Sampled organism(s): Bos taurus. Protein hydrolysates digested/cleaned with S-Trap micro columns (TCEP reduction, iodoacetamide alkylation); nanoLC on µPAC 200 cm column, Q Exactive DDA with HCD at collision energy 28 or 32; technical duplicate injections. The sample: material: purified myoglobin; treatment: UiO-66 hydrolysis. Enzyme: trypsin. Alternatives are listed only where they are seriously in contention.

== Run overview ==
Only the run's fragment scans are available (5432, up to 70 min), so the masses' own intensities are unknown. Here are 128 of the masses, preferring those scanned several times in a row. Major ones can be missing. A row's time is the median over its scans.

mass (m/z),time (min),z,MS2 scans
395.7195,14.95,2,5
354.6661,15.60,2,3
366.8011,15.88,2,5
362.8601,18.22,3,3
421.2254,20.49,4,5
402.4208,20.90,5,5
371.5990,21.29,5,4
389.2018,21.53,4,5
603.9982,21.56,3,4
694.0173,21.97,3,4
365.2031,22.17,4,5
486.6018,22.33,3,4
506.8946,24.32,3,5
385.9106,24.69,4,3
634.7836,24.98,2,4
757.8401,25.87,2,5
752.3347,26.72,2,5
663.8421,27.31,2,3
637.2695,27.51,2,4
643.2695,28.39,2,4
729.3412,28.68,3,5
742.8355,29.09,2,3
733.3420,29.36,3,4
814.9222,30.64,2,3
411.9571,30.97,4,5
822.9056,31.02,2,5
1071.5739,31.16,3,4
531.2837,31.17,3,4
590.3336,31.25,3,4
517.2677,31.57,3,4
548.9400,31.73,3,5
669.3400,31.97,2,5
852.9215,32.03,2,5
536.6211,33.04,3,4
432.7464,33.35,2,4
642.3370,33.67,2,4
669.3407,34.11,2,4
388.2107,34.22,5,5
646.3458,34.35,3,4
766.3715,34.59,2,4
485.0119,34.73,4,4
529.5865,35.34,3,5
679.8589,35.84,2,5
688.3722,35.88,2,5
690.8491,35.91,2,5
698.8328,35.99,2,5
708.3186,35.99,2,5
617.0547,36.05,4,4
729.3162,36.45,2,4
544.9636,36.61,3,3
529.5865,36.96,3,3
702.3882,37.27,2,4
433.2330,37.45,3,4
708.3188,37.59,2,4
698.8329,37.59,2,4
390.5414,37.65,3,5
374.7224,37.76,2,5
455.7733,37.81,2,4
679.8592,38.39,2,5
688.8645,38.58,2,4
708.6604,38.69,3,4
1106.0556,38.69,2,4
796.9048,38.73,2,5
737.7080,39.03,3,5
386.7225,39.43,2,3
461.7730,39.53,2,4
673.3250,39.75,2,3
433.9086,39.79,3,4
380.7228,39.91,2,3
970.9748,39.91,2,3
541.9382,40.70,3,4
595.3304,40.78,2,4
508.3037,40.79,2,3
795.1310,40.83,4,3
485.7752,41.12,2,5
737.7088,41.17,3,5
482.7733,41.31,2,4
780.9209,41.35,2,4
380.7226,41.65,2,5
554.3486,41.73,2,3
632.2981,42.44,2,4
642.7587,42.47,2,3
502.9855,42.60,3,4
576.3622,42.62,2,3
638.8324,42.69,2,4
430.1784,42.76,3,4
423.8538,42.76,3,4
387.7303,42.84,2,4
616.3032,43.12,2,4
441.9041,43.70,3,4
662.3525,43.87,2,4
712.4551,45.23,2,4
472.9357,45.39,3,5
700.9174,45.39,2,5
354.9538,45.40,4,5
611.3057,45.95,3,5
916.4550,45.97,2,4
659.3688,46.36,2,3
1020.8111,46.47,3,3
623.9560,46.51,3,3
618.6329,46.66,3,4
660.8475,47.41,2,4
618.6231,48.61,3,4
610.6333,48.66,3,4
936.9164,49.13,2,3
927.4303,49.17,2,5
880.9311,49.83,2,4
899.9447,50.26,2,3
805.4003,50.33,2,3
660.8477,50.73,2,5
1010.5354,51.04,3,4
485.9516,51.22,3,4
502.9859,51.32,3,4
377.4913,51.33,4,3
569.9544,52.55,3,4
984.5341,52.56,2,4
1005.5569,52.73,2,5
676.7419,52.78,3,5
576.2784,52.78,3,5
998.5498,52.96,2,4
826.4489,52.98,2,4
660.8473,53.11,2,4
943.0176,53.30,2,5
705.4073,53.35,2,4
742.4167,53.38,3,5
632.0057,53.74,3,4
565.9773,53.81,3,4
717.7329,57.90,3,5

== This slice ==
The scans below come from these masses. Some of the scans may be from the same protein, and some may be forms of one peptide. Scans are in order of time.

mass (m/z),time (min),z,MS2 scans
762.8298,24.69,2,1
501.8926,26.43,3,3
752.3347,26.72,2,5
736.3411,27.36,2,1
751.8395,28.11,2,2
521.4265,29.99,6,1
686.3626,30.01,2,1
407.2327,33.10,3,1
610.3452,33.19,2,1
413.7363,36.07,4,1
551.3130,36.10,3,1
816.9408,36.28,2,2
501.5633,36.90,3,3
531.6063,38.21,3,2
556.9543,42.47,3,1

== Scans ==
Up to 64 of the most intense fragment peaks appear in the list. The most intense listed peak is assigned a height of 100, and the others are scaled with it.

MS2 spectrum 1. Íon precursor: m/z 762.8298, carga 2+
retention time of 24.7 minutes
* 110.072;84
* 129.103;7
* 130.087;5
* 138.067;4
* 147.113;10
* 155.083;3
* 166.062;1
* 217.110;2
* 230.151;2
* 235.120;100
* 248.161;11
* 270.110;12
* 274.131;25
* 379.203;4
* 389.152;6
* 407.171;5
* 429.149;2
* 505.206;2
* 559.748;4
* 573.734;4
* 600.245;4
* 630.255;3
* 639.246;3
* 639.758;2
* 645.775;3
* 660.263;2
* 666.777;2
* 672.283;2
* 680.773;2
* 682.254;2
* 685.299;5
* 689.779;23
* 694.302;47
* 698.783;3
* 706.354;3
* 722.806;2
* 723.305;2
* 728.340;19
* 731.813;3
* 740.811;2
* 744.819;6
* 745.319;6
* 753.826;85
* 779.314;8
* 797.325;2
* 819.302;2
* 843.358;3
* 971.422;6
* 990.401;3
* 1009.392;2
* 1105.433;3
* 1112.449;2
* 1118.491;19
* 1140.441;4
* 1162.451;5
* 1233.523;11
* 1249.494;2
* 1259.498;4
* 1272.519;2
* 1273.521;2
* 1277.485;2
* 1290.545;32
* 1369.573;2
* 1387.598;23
Peptide matches:
#1 HPGDFGADAQGAMTK with a sodium ion in place of a proton (+21.982 Da); the site is not settled - 90%
What each peak is:
| m/z | ion |
|---|---|
| 110.072 | imm H |
| 129.103 | y1-H2O |
| 130.087 | y1-NH3 |
| 147.113 | y1 |
| 155.083 | int PG |
| 217.110 | b2-H2O |
| 230.151 | y2-H2O |
| 235.120 | b2 |
| 248.161 | y2 |
| 270.110 | int PGD |
| 274.131 | b3-H2O |
| 379.203 | y3 |
| 389.152 | b4-H2O |
| 407.171 | b4 |
| 559.748 | y11++ |
| 573.734 | b12++ |
| 630.255 | b13-H2O++ |
| 639.246 | b13++ |
| 645.775 | y13++ |
| 680.773 | b14-H2O++ |
| 685.299 | y14-H2O++ |
| 689.779 | b14++ |
| 694.302 | y14++ |
| 706.354 | y7 |
| 753.826 | precursor-H2O++ |
| 819.302 | b8 |
| 843.358 | y8 |
| 971.422 | y10 |
| 1118.491 | y11 |
| 1233.523 | y12 |
| 1259.498 | b13-H2O |
| 1272.519 | y13-H2O |
| 1273.521 | y13-NH3 |
| 1290.545 | y13 |
| 1369.573 | y14-H2O |
| 1387.598 | y14 |

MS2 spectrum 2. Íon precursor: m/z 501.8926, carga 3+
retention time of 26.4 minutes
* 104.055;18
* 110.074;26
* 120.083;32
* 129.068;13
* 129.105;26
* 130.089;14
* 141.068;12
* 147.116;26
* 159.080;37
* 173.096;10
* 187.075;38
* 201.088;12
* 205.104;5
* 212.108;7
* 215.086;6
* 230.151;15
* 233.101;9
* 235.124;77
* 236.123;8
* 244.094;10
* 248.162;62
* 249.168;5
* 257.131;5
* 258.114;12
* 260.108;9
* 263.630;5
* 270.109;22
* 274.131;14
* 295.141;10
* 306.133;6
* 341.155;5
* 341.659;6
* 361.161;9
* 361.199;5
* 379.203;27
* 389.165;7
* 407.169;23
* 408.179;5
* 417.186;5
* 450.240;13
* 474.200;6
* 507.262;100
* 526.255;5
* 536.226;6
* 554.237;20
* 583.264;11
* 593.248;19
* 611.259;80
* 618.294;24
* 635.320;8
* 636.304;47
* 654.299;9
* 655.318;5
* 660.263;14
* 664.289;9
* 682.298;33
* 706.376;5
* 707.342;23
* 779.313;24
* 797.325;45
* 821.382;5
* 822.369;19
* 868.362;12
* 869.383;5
Against scan 1, the neutral mass is about 20.99 Da lighter. Recurring here: that scan's b4, y1, y2 and y3. Shifted by that mass: scan 1's y8 to 822.369.
Peptide matches:
#1 HPGDFGADAQ(deam)GAMTK - 98%
What each peak is:
| m/z | ion |
|---|---|
| 104.055 | imm M |
| 110.074 | imm H |
| 120.083 | imm F |
| 130.089 | y1-NH3 |
| 147.116 | y1 |
| 201.088 | int AQ(deam) |
| 230.151 | y2-H2O |
| 244.094 | int GAD |
| 248.162 | y2 |
| 260.108 | int GAM |
| 270.109 | int PGD |
| 274.131 | b3-H2O |
| 306.133 | b6++ |
| 379.203 | y3 |
| 407.169 | b4 |
| 450.240 | y4 |
| 474.200 | int PGDFG |
| 507.262 | y5 |
| 536.226 | b5-H2O |
| 554.237 | b5 |
| 583.264 | a6 |
| 593.248 | b6-H2O |
| 611.259 | b6 |
| 618.294 | y6-H2O |
| 636.304 | y6 |
| 654.299 | a7 |
| 664.289 | b7-H2O |
| 682.298 | b7 |
| 707.342 | y7 |
| 779.313 | b8-H2O |
| 797.325 | b8 |
| 822.369 | y8 |
| 868.362 | b9 |

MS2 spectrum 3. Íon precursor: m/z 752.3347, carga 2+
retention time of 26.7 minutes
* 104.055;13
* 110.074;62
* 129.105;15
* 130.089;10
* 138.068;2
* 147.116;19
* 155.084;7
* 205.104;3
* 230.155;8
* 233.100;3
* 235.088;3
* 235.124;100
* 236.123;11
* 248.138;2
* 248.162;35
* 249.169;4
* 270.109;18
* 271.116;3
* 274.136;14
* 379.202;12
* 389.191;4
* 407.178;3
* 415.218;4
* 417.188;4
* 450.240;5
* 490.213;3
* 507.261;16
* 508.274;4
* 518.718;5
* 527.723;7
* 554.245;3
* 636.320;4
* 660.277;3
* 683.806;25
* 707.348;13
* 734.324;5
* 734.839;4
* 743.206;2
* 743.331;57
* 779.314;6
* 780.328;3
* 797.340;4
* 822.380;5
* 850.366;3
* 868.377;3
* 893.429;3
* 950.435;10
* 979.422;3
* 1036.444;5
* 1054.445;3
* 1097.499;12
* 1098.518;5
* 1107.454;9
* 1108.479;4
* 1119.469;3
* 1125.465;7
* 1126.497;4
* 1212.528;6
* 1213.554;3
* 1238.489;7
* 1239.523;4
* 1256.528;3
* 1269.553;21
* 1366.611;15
The same neutral mass as scan 2, at another charge and at about the same time. Recurring here: scan 2's b9, y1, y2, y3, y4, y5, y7 and y8.
Peptide matches:
#1 HPGDFGADAQ(deam)GAMTK - 99%
What each peak is:
| m/z | ion |
|---|---|
| 104.055 | imm M |
| 110.074 | imm H |
| 129.105 | y1-H2O |
| 130.089 | y1-NH3 |
| 147.116 | y1 |
| 155.084 | int PG |
| 230.155 | y2-H2O |
| 235.124 | b2 |
| 248.162 | y2 |
| 270.109 | int PGD |
| 274.136 | b3-H2O |
| 379.202 | y3 |
| 407.178 | b4 |
| 450.240 | y4 |
| 507.261 | y5 |
| 518.718 | b11-H2O++ |
| 527.723 | b11++ |
| 554.245 | b5 |
| 683.806 | y14++ |
| 707.348 | y7 |
| 743.331 | precursor-H2O++ |
| 779.314 | b8-H2O |
| 797.340 | b8 |
| 822.380 | y8 |
| 850.366 | b9-H2O |
| 868.377 | b9 |
| 950.435 | y10 |
| 1054.445 | b11 |
| 1097.499 | y11 |
| 1107.454 | b12-H2O |
| 1125.465 | b12 |
| 1212.528 | y12 |
| 1238.489 | b13-H2O |
| 1256.528 | b13 |
| 1269.553 | y13 |
| 1366.611 | y14 |

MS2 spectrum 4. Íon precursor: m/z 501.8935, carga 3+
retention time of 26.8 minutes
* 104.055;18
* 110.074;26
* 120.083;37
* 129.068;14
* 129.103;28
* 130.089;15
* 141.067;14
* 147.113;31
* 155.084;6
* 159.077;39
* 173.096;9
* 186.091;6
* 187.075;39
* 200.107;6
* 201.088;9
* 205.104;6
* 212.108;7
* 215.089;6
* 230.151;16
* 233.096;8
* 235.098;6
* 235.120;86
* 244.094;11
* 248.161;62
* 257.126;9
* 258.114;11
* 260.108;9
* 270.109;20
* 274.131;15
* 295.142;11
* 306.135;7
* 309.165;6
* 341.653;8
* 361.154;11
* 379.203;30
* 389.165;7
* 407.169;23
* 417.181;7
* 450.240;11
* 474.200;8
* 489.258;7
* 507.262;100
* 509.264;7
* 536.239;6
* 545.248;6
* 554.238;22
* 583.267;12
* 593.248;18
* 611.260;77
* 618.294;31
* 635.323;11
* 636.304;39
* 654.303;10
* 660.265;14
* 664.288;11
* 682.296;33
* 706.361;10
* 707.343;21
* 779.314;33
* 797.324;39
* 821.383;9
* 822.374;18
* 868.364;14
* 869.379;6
Same precursor as scan 2 and at about the same time. Shared peaks include that scan's y1, y2, y3, y4, y5, y6, y7 and y8.
Peptide matches:
#1 HPGDFGADAQ(deam)GAMTK - 55%
#2 HPGDFGADAQGAMTK selected as M+1 - 35%
A deamidated peptide is hard to tell from a heavier isotope of the unmodified one.
What each peak is for the leading candidate:
| m/z | ion |
|---|---|
| 104.055 | imm M |
| 110.074 | imm H |
| 120.083 | imm F |
| 129.103 | y1-H2O |
| 130.089 | y1-NH3 |
| 147.113 | y1 |
| 201.088 | int AQ(deam) |
| 230.151 | y2-H2O |
| 233.096 | int MT |
| 235.120 | b2 |
| 244.094 | int GAD |
| 248.161 | y2 |
| 260.108 | int GAM |
| 270.109 | int PGD |
| 274.131 | b3-H2O |
| 306.135 | b6++ |
| 341.653 | b7++ |
| 361.154 | int GAMT |
| 379.203 | y3 |
| 407.169 | b4 |
| 417.181 | int PGDF |
| 450.240 | y4 |
| 474.200 | int PGDFG |
| 507.262 | y5 |
| 554.238 | b5 |
| 583.267 | a6 |
| 593.248 | b6-H2O |
| 611.260 | b6 |
| 618.294 | y6-H2O |
| 636.304 | y6 |
| 654.303 | a7 |
| 664.288 | b7-H2O |
| 682.296 | b7 |
| 707.343 | y7 |
| 779.314 | b8-H2O |
| 797.324 | b8 |
| 822.374 | y8 |
| 868.364 | b9 |

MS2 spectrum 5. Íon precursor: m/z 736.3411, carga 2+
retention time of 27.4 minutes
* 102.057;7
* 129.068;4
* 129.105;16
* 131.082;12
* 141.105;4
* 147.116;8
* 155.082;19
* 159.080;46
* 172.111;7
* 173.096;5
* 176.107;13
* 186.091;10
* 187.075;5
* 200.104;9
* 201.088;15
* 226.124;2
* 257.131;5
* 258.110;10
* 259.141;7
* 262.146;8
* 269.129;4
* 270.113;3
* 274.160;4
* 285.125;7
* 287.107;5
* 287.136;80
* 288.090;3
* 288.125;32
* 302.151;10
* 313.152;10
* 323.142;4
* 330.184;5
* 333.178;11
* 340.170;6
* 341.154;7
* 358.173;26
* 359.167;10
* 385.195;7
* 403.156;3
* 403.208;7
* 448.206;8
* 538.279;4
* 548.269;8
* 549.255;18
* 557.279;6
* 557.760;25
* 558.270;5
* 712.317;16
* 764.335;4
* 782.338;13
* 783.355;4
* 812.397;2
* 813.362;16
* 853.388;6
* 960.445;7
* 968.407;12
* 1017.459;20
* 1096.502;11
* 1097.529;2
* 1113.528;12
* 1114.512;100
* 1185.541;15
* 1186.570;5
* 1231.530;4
Peptide matches:
#1 TGQAPGFTYTDAN(deam)K - 99%
What each peak is:
| m/z | ion |
|---|---|
| 129.105 | y1-H2O |
| 131.082 | a2 |
| 147.116 | y1 |
| 155.082 | int PG |
| 159.080 | b2 |
| 200.104 | int QA |
| 259.141 | a3 |
| 262.146 | y2 |
| 269.129 | b3-H2O |
| 270.113 | b3-NH3 |
| 287.136 | b3 |
| 302.151 | int PGF |
| 333.178 | y3 |
| 340.170 | b4-H2O |
| 341.154 | b4-NH3 |
| 358.173 | b4 |
| 448.206 | y4 |
| 549.255 | y5 |
| 557.760 | y10++ |
| 712.317 | y6 |
| 813.362 | y7 |
| 960.445 | y8 |
| 1017.459 | y9 |
| 1096.502 | y10-H2O |
| 1114.512 | y10 |
| 1185.541 | y11 |

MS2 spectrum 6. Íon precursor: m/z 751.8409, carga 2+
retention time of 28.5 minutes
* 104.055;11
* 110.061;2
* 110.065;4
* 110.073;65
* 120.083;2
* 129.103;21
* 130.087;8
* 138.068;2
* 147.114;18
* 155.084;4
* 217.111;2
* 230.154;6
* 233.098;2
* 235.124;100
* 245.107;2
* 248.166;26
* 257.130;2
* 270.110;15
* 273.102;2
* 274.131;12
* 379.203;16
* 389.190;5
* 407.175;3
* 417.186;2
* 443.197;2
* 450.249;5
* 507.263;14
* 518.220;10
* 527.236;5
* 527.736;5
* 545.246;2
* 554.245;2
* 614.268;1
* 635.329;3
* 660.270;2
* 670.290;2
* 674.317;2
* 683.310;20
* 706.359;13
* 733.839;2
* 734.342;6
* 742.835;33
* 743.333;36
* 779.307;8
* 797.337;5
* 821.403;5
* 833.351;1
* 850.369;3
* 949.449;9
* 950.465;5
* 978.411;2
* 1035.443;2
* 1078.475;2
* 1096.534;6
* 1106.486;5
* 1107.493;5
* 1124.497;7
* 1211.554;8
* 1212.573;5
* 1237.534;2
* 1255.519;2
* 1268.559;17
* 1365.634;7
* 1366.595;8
Compared with scan 3, the neutral mass is about 0.99 Da lighter. Recurring here: scan 3's b4, b5, b8, y1, y2, y3, y4 and y5. Moved by the same mass, divided by the ion's charge: scan 3's b11++ to 527.236, b12 to 1124.497, b13 to 1255.519, y7 to 706.359, y8 to 821.403.
Peptide matches:
#1 HPGDFGADAQGAMTK - 99%
What each peak is:
| m/z | ion |
|---|---|
| 104.055 | imm M |
| 110.073 | imm H |
| 120.083 | imm F |
| 129.103 | y1-H2O |
| 130.087 | y1-NH3 |
| 147.114 | y1 |
| 155.084 | int PG |
| 217.111 | b2-H2O |
| 230.154 | y2-H2O |
| 233.098 | int MT |
| 235.124 | b2 |
| 248.166 | y2 |
| 270.110 | int PGD |
| 274.131 | b3-H2O |
| 379.203 | y3 |
| 407.175 | b4 |
| 450.249 | y4 |
| 507.263 | y5 |
| 518.220 | b11-H2O++ |
| 527.236 | b11++ |
| 527.736 | b11++ M+1 |
| 554.245 | b5 |
| 635.329 | y6 |
| 670.290 | b14-NH3++ |
| 674.317 | y14-H2O++ |
| 683.310 | y14++ |
| 706.359 | y7 |
| 742.835 | precursor-H2O++ |
| 743.333 | precursor-NH3++ |
| 779.307 | b8-H2O |
| 797.337 | b8 |
| 821.403 | y8 |
| 850.369 | b9-H2O |
| 949.449 | y10 |
| 978.411 | b10-H2O |
| 1035.443 | b11-H2O |
| 1096.534 | y11 |
| 1106.486 | b12-H2O |
| 1107.493 | b12-H2O M+1 |
| 1124.497 | b12 |
| 1211.554 | y12 |
| 1237.534 | b13-H2O |
| 1255.519 | b13 |
| 1268.559 | y13 |
| 1365.634 | y14 |

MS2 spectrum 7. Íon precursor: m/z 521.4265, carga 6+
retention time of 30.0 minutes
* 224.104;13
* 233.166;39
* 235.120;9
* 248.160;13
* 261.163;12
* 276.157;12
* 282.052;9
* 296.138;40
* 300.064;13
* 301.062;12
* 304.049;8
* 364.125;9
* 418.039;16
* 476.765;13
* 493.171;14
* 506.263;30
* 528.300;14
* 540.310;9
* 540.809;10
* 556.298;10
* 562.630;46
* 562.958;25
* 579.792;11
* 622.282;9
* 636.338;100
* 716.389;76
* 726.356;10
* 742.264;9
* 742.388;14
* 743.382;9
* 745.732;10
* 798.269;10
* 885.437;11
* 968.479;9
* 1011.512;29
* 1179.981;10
Peptide matches: unknown

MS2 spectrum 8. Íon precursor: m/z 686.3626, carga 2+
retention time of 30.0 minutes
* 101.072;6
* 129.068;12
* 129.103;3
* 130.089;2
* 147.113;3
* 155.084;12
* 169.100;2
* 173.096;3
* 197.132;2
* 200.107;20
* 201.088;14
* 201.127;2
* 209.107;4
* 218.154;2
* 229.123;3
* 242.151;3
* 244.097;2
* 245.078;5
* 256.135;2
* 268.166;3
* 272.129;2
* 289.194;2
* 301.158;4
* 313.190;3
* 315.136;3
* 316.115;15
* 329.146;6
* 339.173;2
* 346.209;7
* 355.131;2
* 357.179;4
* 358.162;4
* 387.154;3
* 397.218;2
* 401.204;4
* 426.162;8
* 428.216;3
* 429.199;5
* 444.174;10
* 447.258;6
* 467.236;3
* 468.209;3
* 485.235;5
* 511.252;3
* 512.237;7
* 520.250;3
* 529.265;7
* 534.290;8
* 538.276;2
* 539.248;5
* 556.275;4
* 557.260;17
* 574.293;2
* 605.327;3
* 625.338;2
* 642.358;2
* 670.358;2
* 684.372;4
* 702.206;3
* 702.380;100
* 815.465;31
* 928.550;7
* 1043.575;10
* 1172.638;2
Peptide matches:
#1 GAAQ(deam)N(deam)IIPASTGAAK - 98%
Source protein: Glyceraldehyde-3-phosphate dehydrogenase (GAPDH, P10096, Bos taurus)
What each peak is:
| m/z | ion |
|---|---|
| 101.072 | a2 |
| 129.068 | b2 |
| 129.103 | y1-H2O |
| 130.089 | y1-NH3 |
| 147.113 | y1 |
| 200.107 | b3 |
| 201.088 | int AQ(deam) |
| 201.127 | y2-NH3 |
| 218.154 | y2 |
| 245.078 | int Q(deam)N(deam) |
| 316.115 | int AQ(deam)N(deam) |
| 329.146 | b4 |
| 346.209 | y4 |
| 357.179 | int PAST |
| 358.162 | int Q(deam)N(deam)I |
| 387.154 | int AAQ(deam)N(deam) |
| 426.162 | b5-H2O |
| 429.199 | int AQ(deam)N(deam)I |
| 444.174 | b5 |
| 447.258 | y5 |
| 485.235 | int PASTGA |
| 529.265 | a6 |
| 534.290 | y6 |
| 539.248 | b6-H2O |
| 557.260 | b6 |
| 605.327 | y7 |
| 684.372 | y8-H2O |
| 702.380 | y8 |
| 815.465 | y9 |
| 928.550 | y10 |
| 1043.575 | y11 |

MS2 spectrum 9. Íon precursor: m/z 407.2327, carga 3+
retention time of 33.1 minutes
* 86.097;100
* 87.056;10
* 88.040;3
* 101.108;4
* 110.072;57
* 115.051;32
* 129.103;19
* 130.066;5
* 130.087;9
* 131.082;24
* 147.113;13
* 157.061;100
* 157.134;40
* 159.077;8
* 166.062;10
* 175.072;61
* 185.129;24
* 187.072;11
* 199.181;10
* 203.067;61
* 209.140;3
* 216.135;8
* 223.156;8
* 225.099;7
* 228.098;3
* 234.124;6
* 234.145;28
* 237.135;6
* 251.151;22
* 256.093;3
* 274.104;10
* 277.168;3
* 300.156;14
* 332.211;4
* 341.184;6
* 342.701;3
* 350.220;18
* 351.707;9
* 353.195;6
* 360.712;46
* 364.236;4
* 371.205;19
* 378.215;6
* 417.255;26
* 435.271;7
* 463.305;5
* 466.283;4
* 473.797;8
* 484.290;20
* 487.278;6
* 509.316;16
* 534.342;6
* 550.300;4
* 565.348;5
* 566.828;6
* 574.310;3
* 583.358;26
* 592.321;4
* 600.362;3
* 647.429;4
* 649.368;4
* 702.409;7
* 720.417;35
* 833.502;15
Peptide matches:
#1 SDAIIHVLHSK - 99%
What each peak is:
| m/z | ion |
|---|---|
| 86.097 | imm L/I |
| 88.040 | imm D |
| 101.108 | imm K |
| 110.072 | imm H |
| 129.103 | y1-H2O |
| 130.087 | y1-NH3 |
| 147.113 | y1 |
| 157.134 | int AI-CO |
| 159.077 | int DA-CO |
| 175.072 | a2 |
| 185.129 | int AI |
| 187.072 | int DA |
| 203.067 | b2 |
| 209.140 | int HV-CO |
| 216.135 | y2-H2O |
| 223.156 | int IH-CO |
| 225.099 | int HS |
| 234.145 | y2 |
| 237.135 | int HV |
| 251.151 | int IH |
| 256.093 | b3-H2O |
| 274.104 | b3 |
| 300.156 | int DAI |
| 350.220 | int IHV |
| 351.707 | y6-H2O++ |
| 353.195 | y3-H2O |
| 360.712 | y6++ |
| 364.236 | int IIH |
| 371.205 | y3 |
| 417.255 | y7++ |
| 435.271 | int AIIH |
| 463.305 | int IIHV |
| 466.283 | y4-H2O |
| 473.797 | y8++ |
| 484.290 | y4 |
| 487.278 | int HVLH |
| 509.316 | y9++ |
| 565.348 | y5-H2O |
| 566.828 | y10++ |
| 583.358 | y5 |
| 702.409 | y6-H2O |
| 720.417 | y6 |
| 833.502 | y7 |

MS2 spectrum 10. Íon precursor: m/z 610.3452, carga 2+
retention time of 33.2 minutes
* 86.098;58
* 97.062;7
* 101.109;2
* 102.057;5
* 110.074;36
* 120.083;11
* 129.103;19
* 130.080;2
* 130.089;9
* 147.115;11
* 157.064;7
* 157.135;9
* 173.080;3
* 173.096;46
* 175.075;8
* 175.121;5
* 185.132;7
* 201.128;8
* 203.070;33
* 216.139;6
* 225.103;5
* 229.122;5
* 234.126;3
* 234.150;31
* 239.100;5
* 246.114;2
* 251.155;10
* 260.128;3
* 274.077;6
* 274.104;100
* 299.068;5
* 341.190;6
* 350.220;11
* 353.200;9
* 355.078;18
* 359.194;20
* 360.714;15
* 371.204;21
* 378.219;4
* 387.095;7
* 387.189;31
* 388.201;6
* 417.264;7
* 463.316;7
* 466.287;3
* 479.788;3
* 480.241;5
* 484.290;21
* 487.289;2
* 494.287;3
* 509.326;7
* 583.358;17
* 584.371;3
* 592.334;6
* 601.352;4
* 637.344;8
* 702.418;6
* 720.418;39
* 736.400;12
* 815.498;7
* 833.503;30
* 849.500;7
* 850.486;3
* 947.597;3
The same neutral mass as scan 9, in a different charge state and at about the same time. Recurring here: that scan's b3, y1, y3, y4, y5, y6, y6++ and y7.
Peptide matches:
#1 SDAIIHVLHSK - 99%
What each peak is:
| m/z | ion |
|---|---|
| 86.098 | imm L/I |
| 101.109 | imm K |
| 110.074 | imm H |
| 129.103 | y1-H2O |
| 147.115 | y1 |
| 175.075 | a2 |
| 274.104 | b3 |
| 350.220 | int IHV |
| 359.194 | a4 |
| 360.714 | y6++ |
| 371.204 | y3 |
| 387.189 | b4 |
| 484.290 | y4 |
| 583.358 | y5 |
| 720.418 | y6 |
| 736.400 | b7 |
| 815.498 | y7-H2O |
| 833.503 | y7 |

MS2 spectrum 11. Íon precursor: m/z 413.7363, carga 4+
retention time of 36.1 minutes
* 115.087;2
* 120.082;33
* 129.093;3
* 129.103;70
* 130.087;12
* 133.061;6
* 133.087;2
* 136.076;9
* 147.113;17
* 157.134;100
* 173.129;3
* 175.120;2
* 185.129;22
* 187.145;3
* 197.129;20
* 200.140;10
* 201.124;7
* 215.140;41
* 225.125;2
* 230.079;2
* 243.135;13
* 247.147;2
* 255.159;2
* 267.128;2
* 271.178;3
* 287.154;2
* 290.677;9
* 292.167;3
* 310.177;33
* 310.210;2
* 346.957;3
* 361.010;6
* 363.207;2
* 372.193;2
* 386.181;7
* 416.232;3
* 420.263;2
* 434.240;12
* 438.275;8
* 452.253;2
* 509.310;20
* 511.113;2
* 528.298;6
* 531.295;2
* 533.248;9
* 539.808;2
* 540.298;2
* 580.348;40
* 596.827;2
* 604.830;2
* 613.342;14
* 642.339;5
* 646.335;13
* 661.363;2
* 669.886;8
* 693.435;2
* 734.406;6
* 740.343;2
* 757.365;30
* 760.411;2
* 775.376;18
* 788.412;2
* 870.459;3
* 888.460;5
Peptide matches:
#1 ALELFRNDIAAKYK - 99%
What each peak is:
| m/z | ion |
|---|---|
| 120.082 | imm F |
| 129.103 | y1-H2O |
| 130.087 | y1-NH3 |
| 136.076 | imm Y |
| 147.113 | y1 |
| 157.134 | a2 |
| 185.129 | b2 |
| 200.140 | int AK |
| 215.140 | int LE-CO |
| 225.125 | int LE-H2O |
| 230.079 | int ND |
| 243.135 | int LE |
| 255.159 | y4++ |
| 271.178 | int AAK |
| 290.677 | y5++ |
| 292.167 | y2-H2O |
| 310.177 | y2 |
| 363.207 | int AKY |
| 386.181 | int RND |
| 420.263 | y3-H2O |
| 434.240 | int AAKY |
| 438.275 | y3 |
| 509.310 | y4 |
| 531.295 | y9-NH3++ |
| 533.248 | int FRND |
| 539.808 | y9++ |
| 580.348 | y5 |
| 604.830 | y10-NH3++ |
| 613.342 | y10++ |
| 661.363 | y11-NH3++ |
| 669.886 | y11++ |
| 693.435 | y6 |
| 734.406 | y12++ |

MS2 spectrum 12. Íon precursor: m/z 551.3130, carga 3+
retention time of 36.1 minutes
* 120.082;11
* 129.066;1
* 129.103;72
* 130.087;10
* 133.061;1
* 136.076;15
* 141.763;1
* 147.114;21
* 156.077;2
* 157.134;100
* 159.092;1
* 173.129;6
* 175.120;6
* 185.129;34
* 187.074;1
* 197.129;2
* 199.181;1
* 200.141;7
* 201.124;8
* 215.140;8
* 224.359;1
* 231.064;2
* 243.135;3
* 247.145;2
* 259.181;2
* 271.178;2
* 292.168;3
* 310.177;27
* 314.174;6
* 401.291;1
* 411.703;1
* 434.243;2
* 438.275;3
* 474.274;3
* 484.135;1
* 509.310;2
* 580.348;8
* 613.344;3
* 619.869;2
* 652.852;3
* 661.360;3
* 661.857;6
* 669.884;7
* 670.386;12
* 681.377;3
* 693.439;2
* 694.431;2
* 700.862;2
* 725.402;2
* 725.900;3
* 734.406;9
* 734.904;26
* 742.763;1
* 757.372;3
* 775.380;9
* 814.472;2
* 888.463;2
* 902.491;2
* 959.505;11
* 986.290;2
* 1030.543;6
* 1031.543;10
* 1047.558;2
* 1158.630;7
The same neutral mass as scan 11, at another charge and at about the same time. Recurring here: scan 11's y2, y3, y4, y5, y6, y10++, y11++ and y12++.
Peptide matches:
#1 ALELFRNDIAAKYK - 99%
What each peak is:
| m/z | ion |
|---|---|
| 120.082 | imm F |
| 129.103 | y1-H2O |
| 130.087 | y1-NH3 |
| 136.076 | imm Y |
| 147.114 | y1 |
| 157.134 | a2 |
| 185.129 | b2 |
| 200.141 | int AK |
| 215.140 | int LE-CO |
| 243.135 | int LE |
| 271.178 | int AAK |
| 292.168 | y2-H2O |
| 310.177 | y2 |
| 314.174 | b3 |
| 434.243 | int AAKY |
| 438.275 | y3 |
| 509.310 | y4 |
| 580.348 | y5 |
| 613.344 | y10++ |
| 669.884 | y11++ |
| 693.439 | y6 |
| 725.402 | y12-H2O++ |
| 725.900 | y12-NH3++ |
| 734.406 | y12++ |
| 959.505 | b8 |

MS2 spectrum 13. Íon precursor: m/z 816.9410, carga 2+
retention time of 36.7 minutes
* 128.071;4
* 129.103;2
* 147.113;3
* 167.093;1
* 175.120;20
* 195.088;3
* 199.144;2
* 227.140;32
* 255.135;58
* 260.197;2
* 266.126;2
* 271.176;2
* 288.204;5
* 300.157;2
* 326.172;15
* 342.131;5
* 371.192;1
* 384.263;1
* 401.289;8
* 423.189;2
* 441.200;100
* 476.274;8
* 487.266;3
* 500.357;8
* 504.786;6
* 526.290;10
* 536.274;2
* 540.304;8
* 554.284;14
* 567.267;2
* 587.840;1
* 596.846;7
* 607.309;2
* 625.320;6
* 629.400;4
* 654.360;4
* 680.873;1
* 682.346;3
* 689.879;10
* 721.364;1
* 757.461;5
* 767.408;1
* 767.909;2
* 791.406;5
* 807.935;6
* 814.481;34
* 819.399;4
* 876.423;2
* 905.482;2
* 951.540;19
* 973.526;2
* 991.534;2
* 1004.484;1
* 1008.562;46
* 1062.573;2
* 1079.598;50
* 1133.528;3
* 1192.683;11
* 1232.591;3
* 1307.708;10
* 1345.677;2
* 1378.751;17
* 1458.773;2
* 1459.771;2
Peptide matches: no confident match

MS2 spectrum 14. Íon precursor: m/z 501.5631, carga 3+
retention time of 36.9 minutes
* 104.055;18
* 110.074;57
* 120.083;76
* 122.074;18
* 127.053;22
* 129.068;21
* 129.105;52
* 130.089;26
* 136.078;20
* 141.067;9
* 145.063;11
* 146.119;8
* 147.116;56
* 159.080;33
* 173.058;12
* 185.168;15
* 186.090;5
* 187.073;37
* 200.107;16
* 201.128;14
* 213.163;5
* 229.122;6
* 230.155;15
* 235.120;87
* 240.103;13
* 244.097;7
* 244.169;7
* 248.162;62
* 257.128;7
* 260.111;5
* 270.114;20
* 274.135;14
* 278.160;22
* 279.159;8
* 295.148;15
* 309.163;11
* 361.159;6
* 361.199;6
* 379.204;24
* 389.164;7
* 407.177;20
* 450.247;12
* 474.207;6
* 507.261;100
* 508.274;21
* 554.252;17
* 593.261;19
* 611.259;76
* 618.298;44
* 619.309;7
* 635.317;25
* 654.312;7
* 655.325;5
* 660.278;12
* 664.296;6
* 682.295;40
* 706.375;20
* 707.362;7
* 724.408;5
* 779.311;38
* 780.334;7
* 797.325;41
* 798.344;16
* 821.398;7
Same neutral mass as scan 6, in a different charge state, but 8 min later. Recurring here: scan 6's b2, b8, y1, y2, y3, y5 and y6.
Peptide matches:
#1 HPGDFGADAQGAMTK - 99%
What each peak is:
| m/z | ion |
|---|---|
| 104.055 | imm M |
| 110.074 | imm H |
| 120.083 | imm F |
| 145.063 | int GD-CO |
| 147.116 | y1 |
| 173.058 | int GD |
| 186.090 | int QG |
| 187.073 | int AD |
| 235.120 | b2 |
| 248.162 | y2 |
| 257.128 | int AQG |
| 274.135 | b3-H2O |
| 309.163 | y6-H2O++ |
| 361.159 | int GAMT |
| 379.204 | y3 |
| 389.164 | b4-H2O |
| 507.261 | y5 |
| 611.259 | b6 |
| 618.298 | y6-NH3 |
| 635.317 | y6 |
| 664.296 | b7-H2O |
| 682.295 | b7 |
| 779.311 | b8-H2O |
| 797.325 | b8 |

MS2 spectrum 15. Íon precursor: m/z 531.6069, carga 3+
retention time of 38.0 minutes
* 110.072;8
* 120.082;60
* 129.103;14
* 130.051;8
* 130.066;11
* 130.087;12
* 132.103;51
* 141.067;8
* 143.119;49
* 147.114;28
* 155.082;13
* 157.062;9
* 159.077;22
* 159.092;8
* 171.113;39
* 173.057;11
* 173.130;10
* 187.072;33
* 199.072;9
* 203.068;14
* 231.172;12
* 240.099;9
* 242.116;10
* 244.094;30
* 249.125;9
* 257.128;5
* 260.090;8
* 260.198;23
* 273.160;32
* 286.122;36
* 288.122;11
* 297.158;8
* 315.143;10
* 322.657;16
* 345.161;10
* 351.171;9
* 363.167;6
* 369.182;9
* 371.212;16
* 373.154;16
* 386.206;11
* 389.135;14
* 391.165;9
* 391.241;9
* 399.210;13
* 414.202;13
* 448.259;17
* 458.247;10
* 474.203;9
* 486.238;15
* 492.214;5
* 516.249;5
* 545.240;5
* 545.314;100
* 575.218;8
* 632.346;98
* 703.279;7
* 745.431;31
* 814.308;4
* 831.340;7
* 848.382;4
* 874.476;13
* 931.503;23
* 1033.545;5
Peptide matches:
#1 VAN(deam)GAFTGEISPGMIK - 95%
What each peak is:
| m/z | ion |
|---|---|
| 120.082 | imm F |
| 129.103 | y1-H2O |
| 130.087 | y1-NH3 |
| 141.067 | int TG-H2O |
| 143.119 | a2 |
| 147.114 | y1 |
| 155.082 | int PG |
| 159.077 | int TG |
| 171.113 | b2 |
| 173.057 | int N(deam)G |
| 187.072 | int AN(deam) |
| 242.116 | int SPG |
| 244.094 | int AN(deam)G |
| 249.125 | int FT |
| 260.198 | y2 |
| 273.160 | y5++ |
| 286.122 | int PGM |
| 288.122 | int TGE |
| 373.154 | int SPGM |
| 386.206 | a5 |
| 391.165 | int N(deam)GAF |
| 391.241 | y3 |
| 399.210 | int PGMI |
| 414.202 | b5 |
| 448.259 | y4 |
| 545.314 | y5 |
| 632.346 | y6 |
| 745.431 | y7 |
| 848.382 | b9 |
| 874.476 | y8 |
| 931.503 | y9 |

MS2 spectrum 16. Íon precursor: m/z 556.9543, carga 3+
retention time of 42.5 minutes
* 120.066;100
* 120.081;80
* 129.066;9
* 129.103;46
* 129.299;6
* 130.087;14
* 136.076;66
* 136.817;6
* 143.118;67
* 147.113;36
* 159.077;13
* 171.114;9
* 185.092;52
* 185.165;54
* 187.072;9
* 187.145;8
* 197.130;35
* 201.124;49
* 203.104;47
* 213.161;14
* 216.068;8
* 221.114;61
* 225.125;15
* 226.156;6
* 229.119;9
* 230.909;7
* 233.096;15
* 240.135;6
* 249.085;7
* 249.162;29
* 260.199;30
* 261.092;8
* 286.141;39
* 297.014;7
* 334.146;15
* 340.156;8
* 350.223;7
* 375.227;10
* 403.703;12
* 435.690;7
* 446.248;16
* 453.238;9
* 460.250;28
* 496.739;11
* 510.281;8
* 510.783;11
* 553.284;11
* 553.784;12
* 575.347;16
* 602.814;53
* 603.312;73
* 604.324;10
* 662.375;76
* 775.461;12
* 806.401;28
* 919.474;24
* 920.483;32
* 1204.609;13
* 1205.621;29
Peptide matches:
#1 VIHDHFGIVEGLMTT - 99%
Source protein: Glyceraldehyde-3-phosphate dehydrogenase (GAPDH, P10096, Bos taurus)
What each peak is:
| m/z | ion |
|---|---|
| 120.066 | y1 |
| 120.081 | imm F |
| 185.165 | a2 |
| 203.104 | y2-H2O |
| 213.161 | b2 |
| 221.114 | y2 |
| 286.141 | int VEG |
| 334.146 | y3-H2O |
| 350.223 | b3 |
| 403.703 | b7++ |
| 460.250 | b8++ |
| 602.814 | b11++ |
| 603.312 | b11++ M+1 |
| 806.401 | b7 |
| 920.483 | y9 |
| 1204.609 | b11 |

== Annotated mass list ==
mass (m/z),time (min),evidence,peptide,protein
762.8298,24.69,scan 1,HPGDFGADAQGAMTK with a sodium ion in place of a proton (+21.982 Da); the site is not settled,-
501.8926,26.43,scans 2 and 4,HPGDFGADAQ(deam)GAMTK,-
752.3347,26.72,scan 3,HPGDFGADAQ(deam)GAMTK,-
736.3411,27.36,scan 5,TGQAPGFTYTDAN(deam)K,-
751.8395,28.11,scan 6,HPGDFGADAQGAMTK,-
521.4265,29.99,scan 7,unassigned,-
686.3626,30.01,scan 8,GAAQ(deam)N(deam)IIPASTGAAK,GAPDH
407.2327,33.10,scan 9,SDAIIHVLHSK,-
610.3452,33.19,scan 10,SDAIIHVLHSK,-
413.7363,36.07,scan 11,ALELFRNDIAAKYK,-
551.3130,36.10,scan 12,ALELFRNDIAAKYK,-
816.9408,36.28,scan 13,unassigned,-
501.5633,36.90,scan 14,HPGDFGADAQGAMTK,-
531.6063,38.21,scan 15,VAN(deam)GAFTGEISPGMIK,-
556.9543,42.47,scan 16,VIHDHFGIVEGLMTT,GAPDH

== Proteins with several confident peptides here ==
- Scans 8 and 16: 2 peptides of Glyceraldehyde-3-phosphate dehydrogenase (GAPDH, P10096, Bos taurus). These scans cover residues 161-175 and 199-213 of its 333 residues.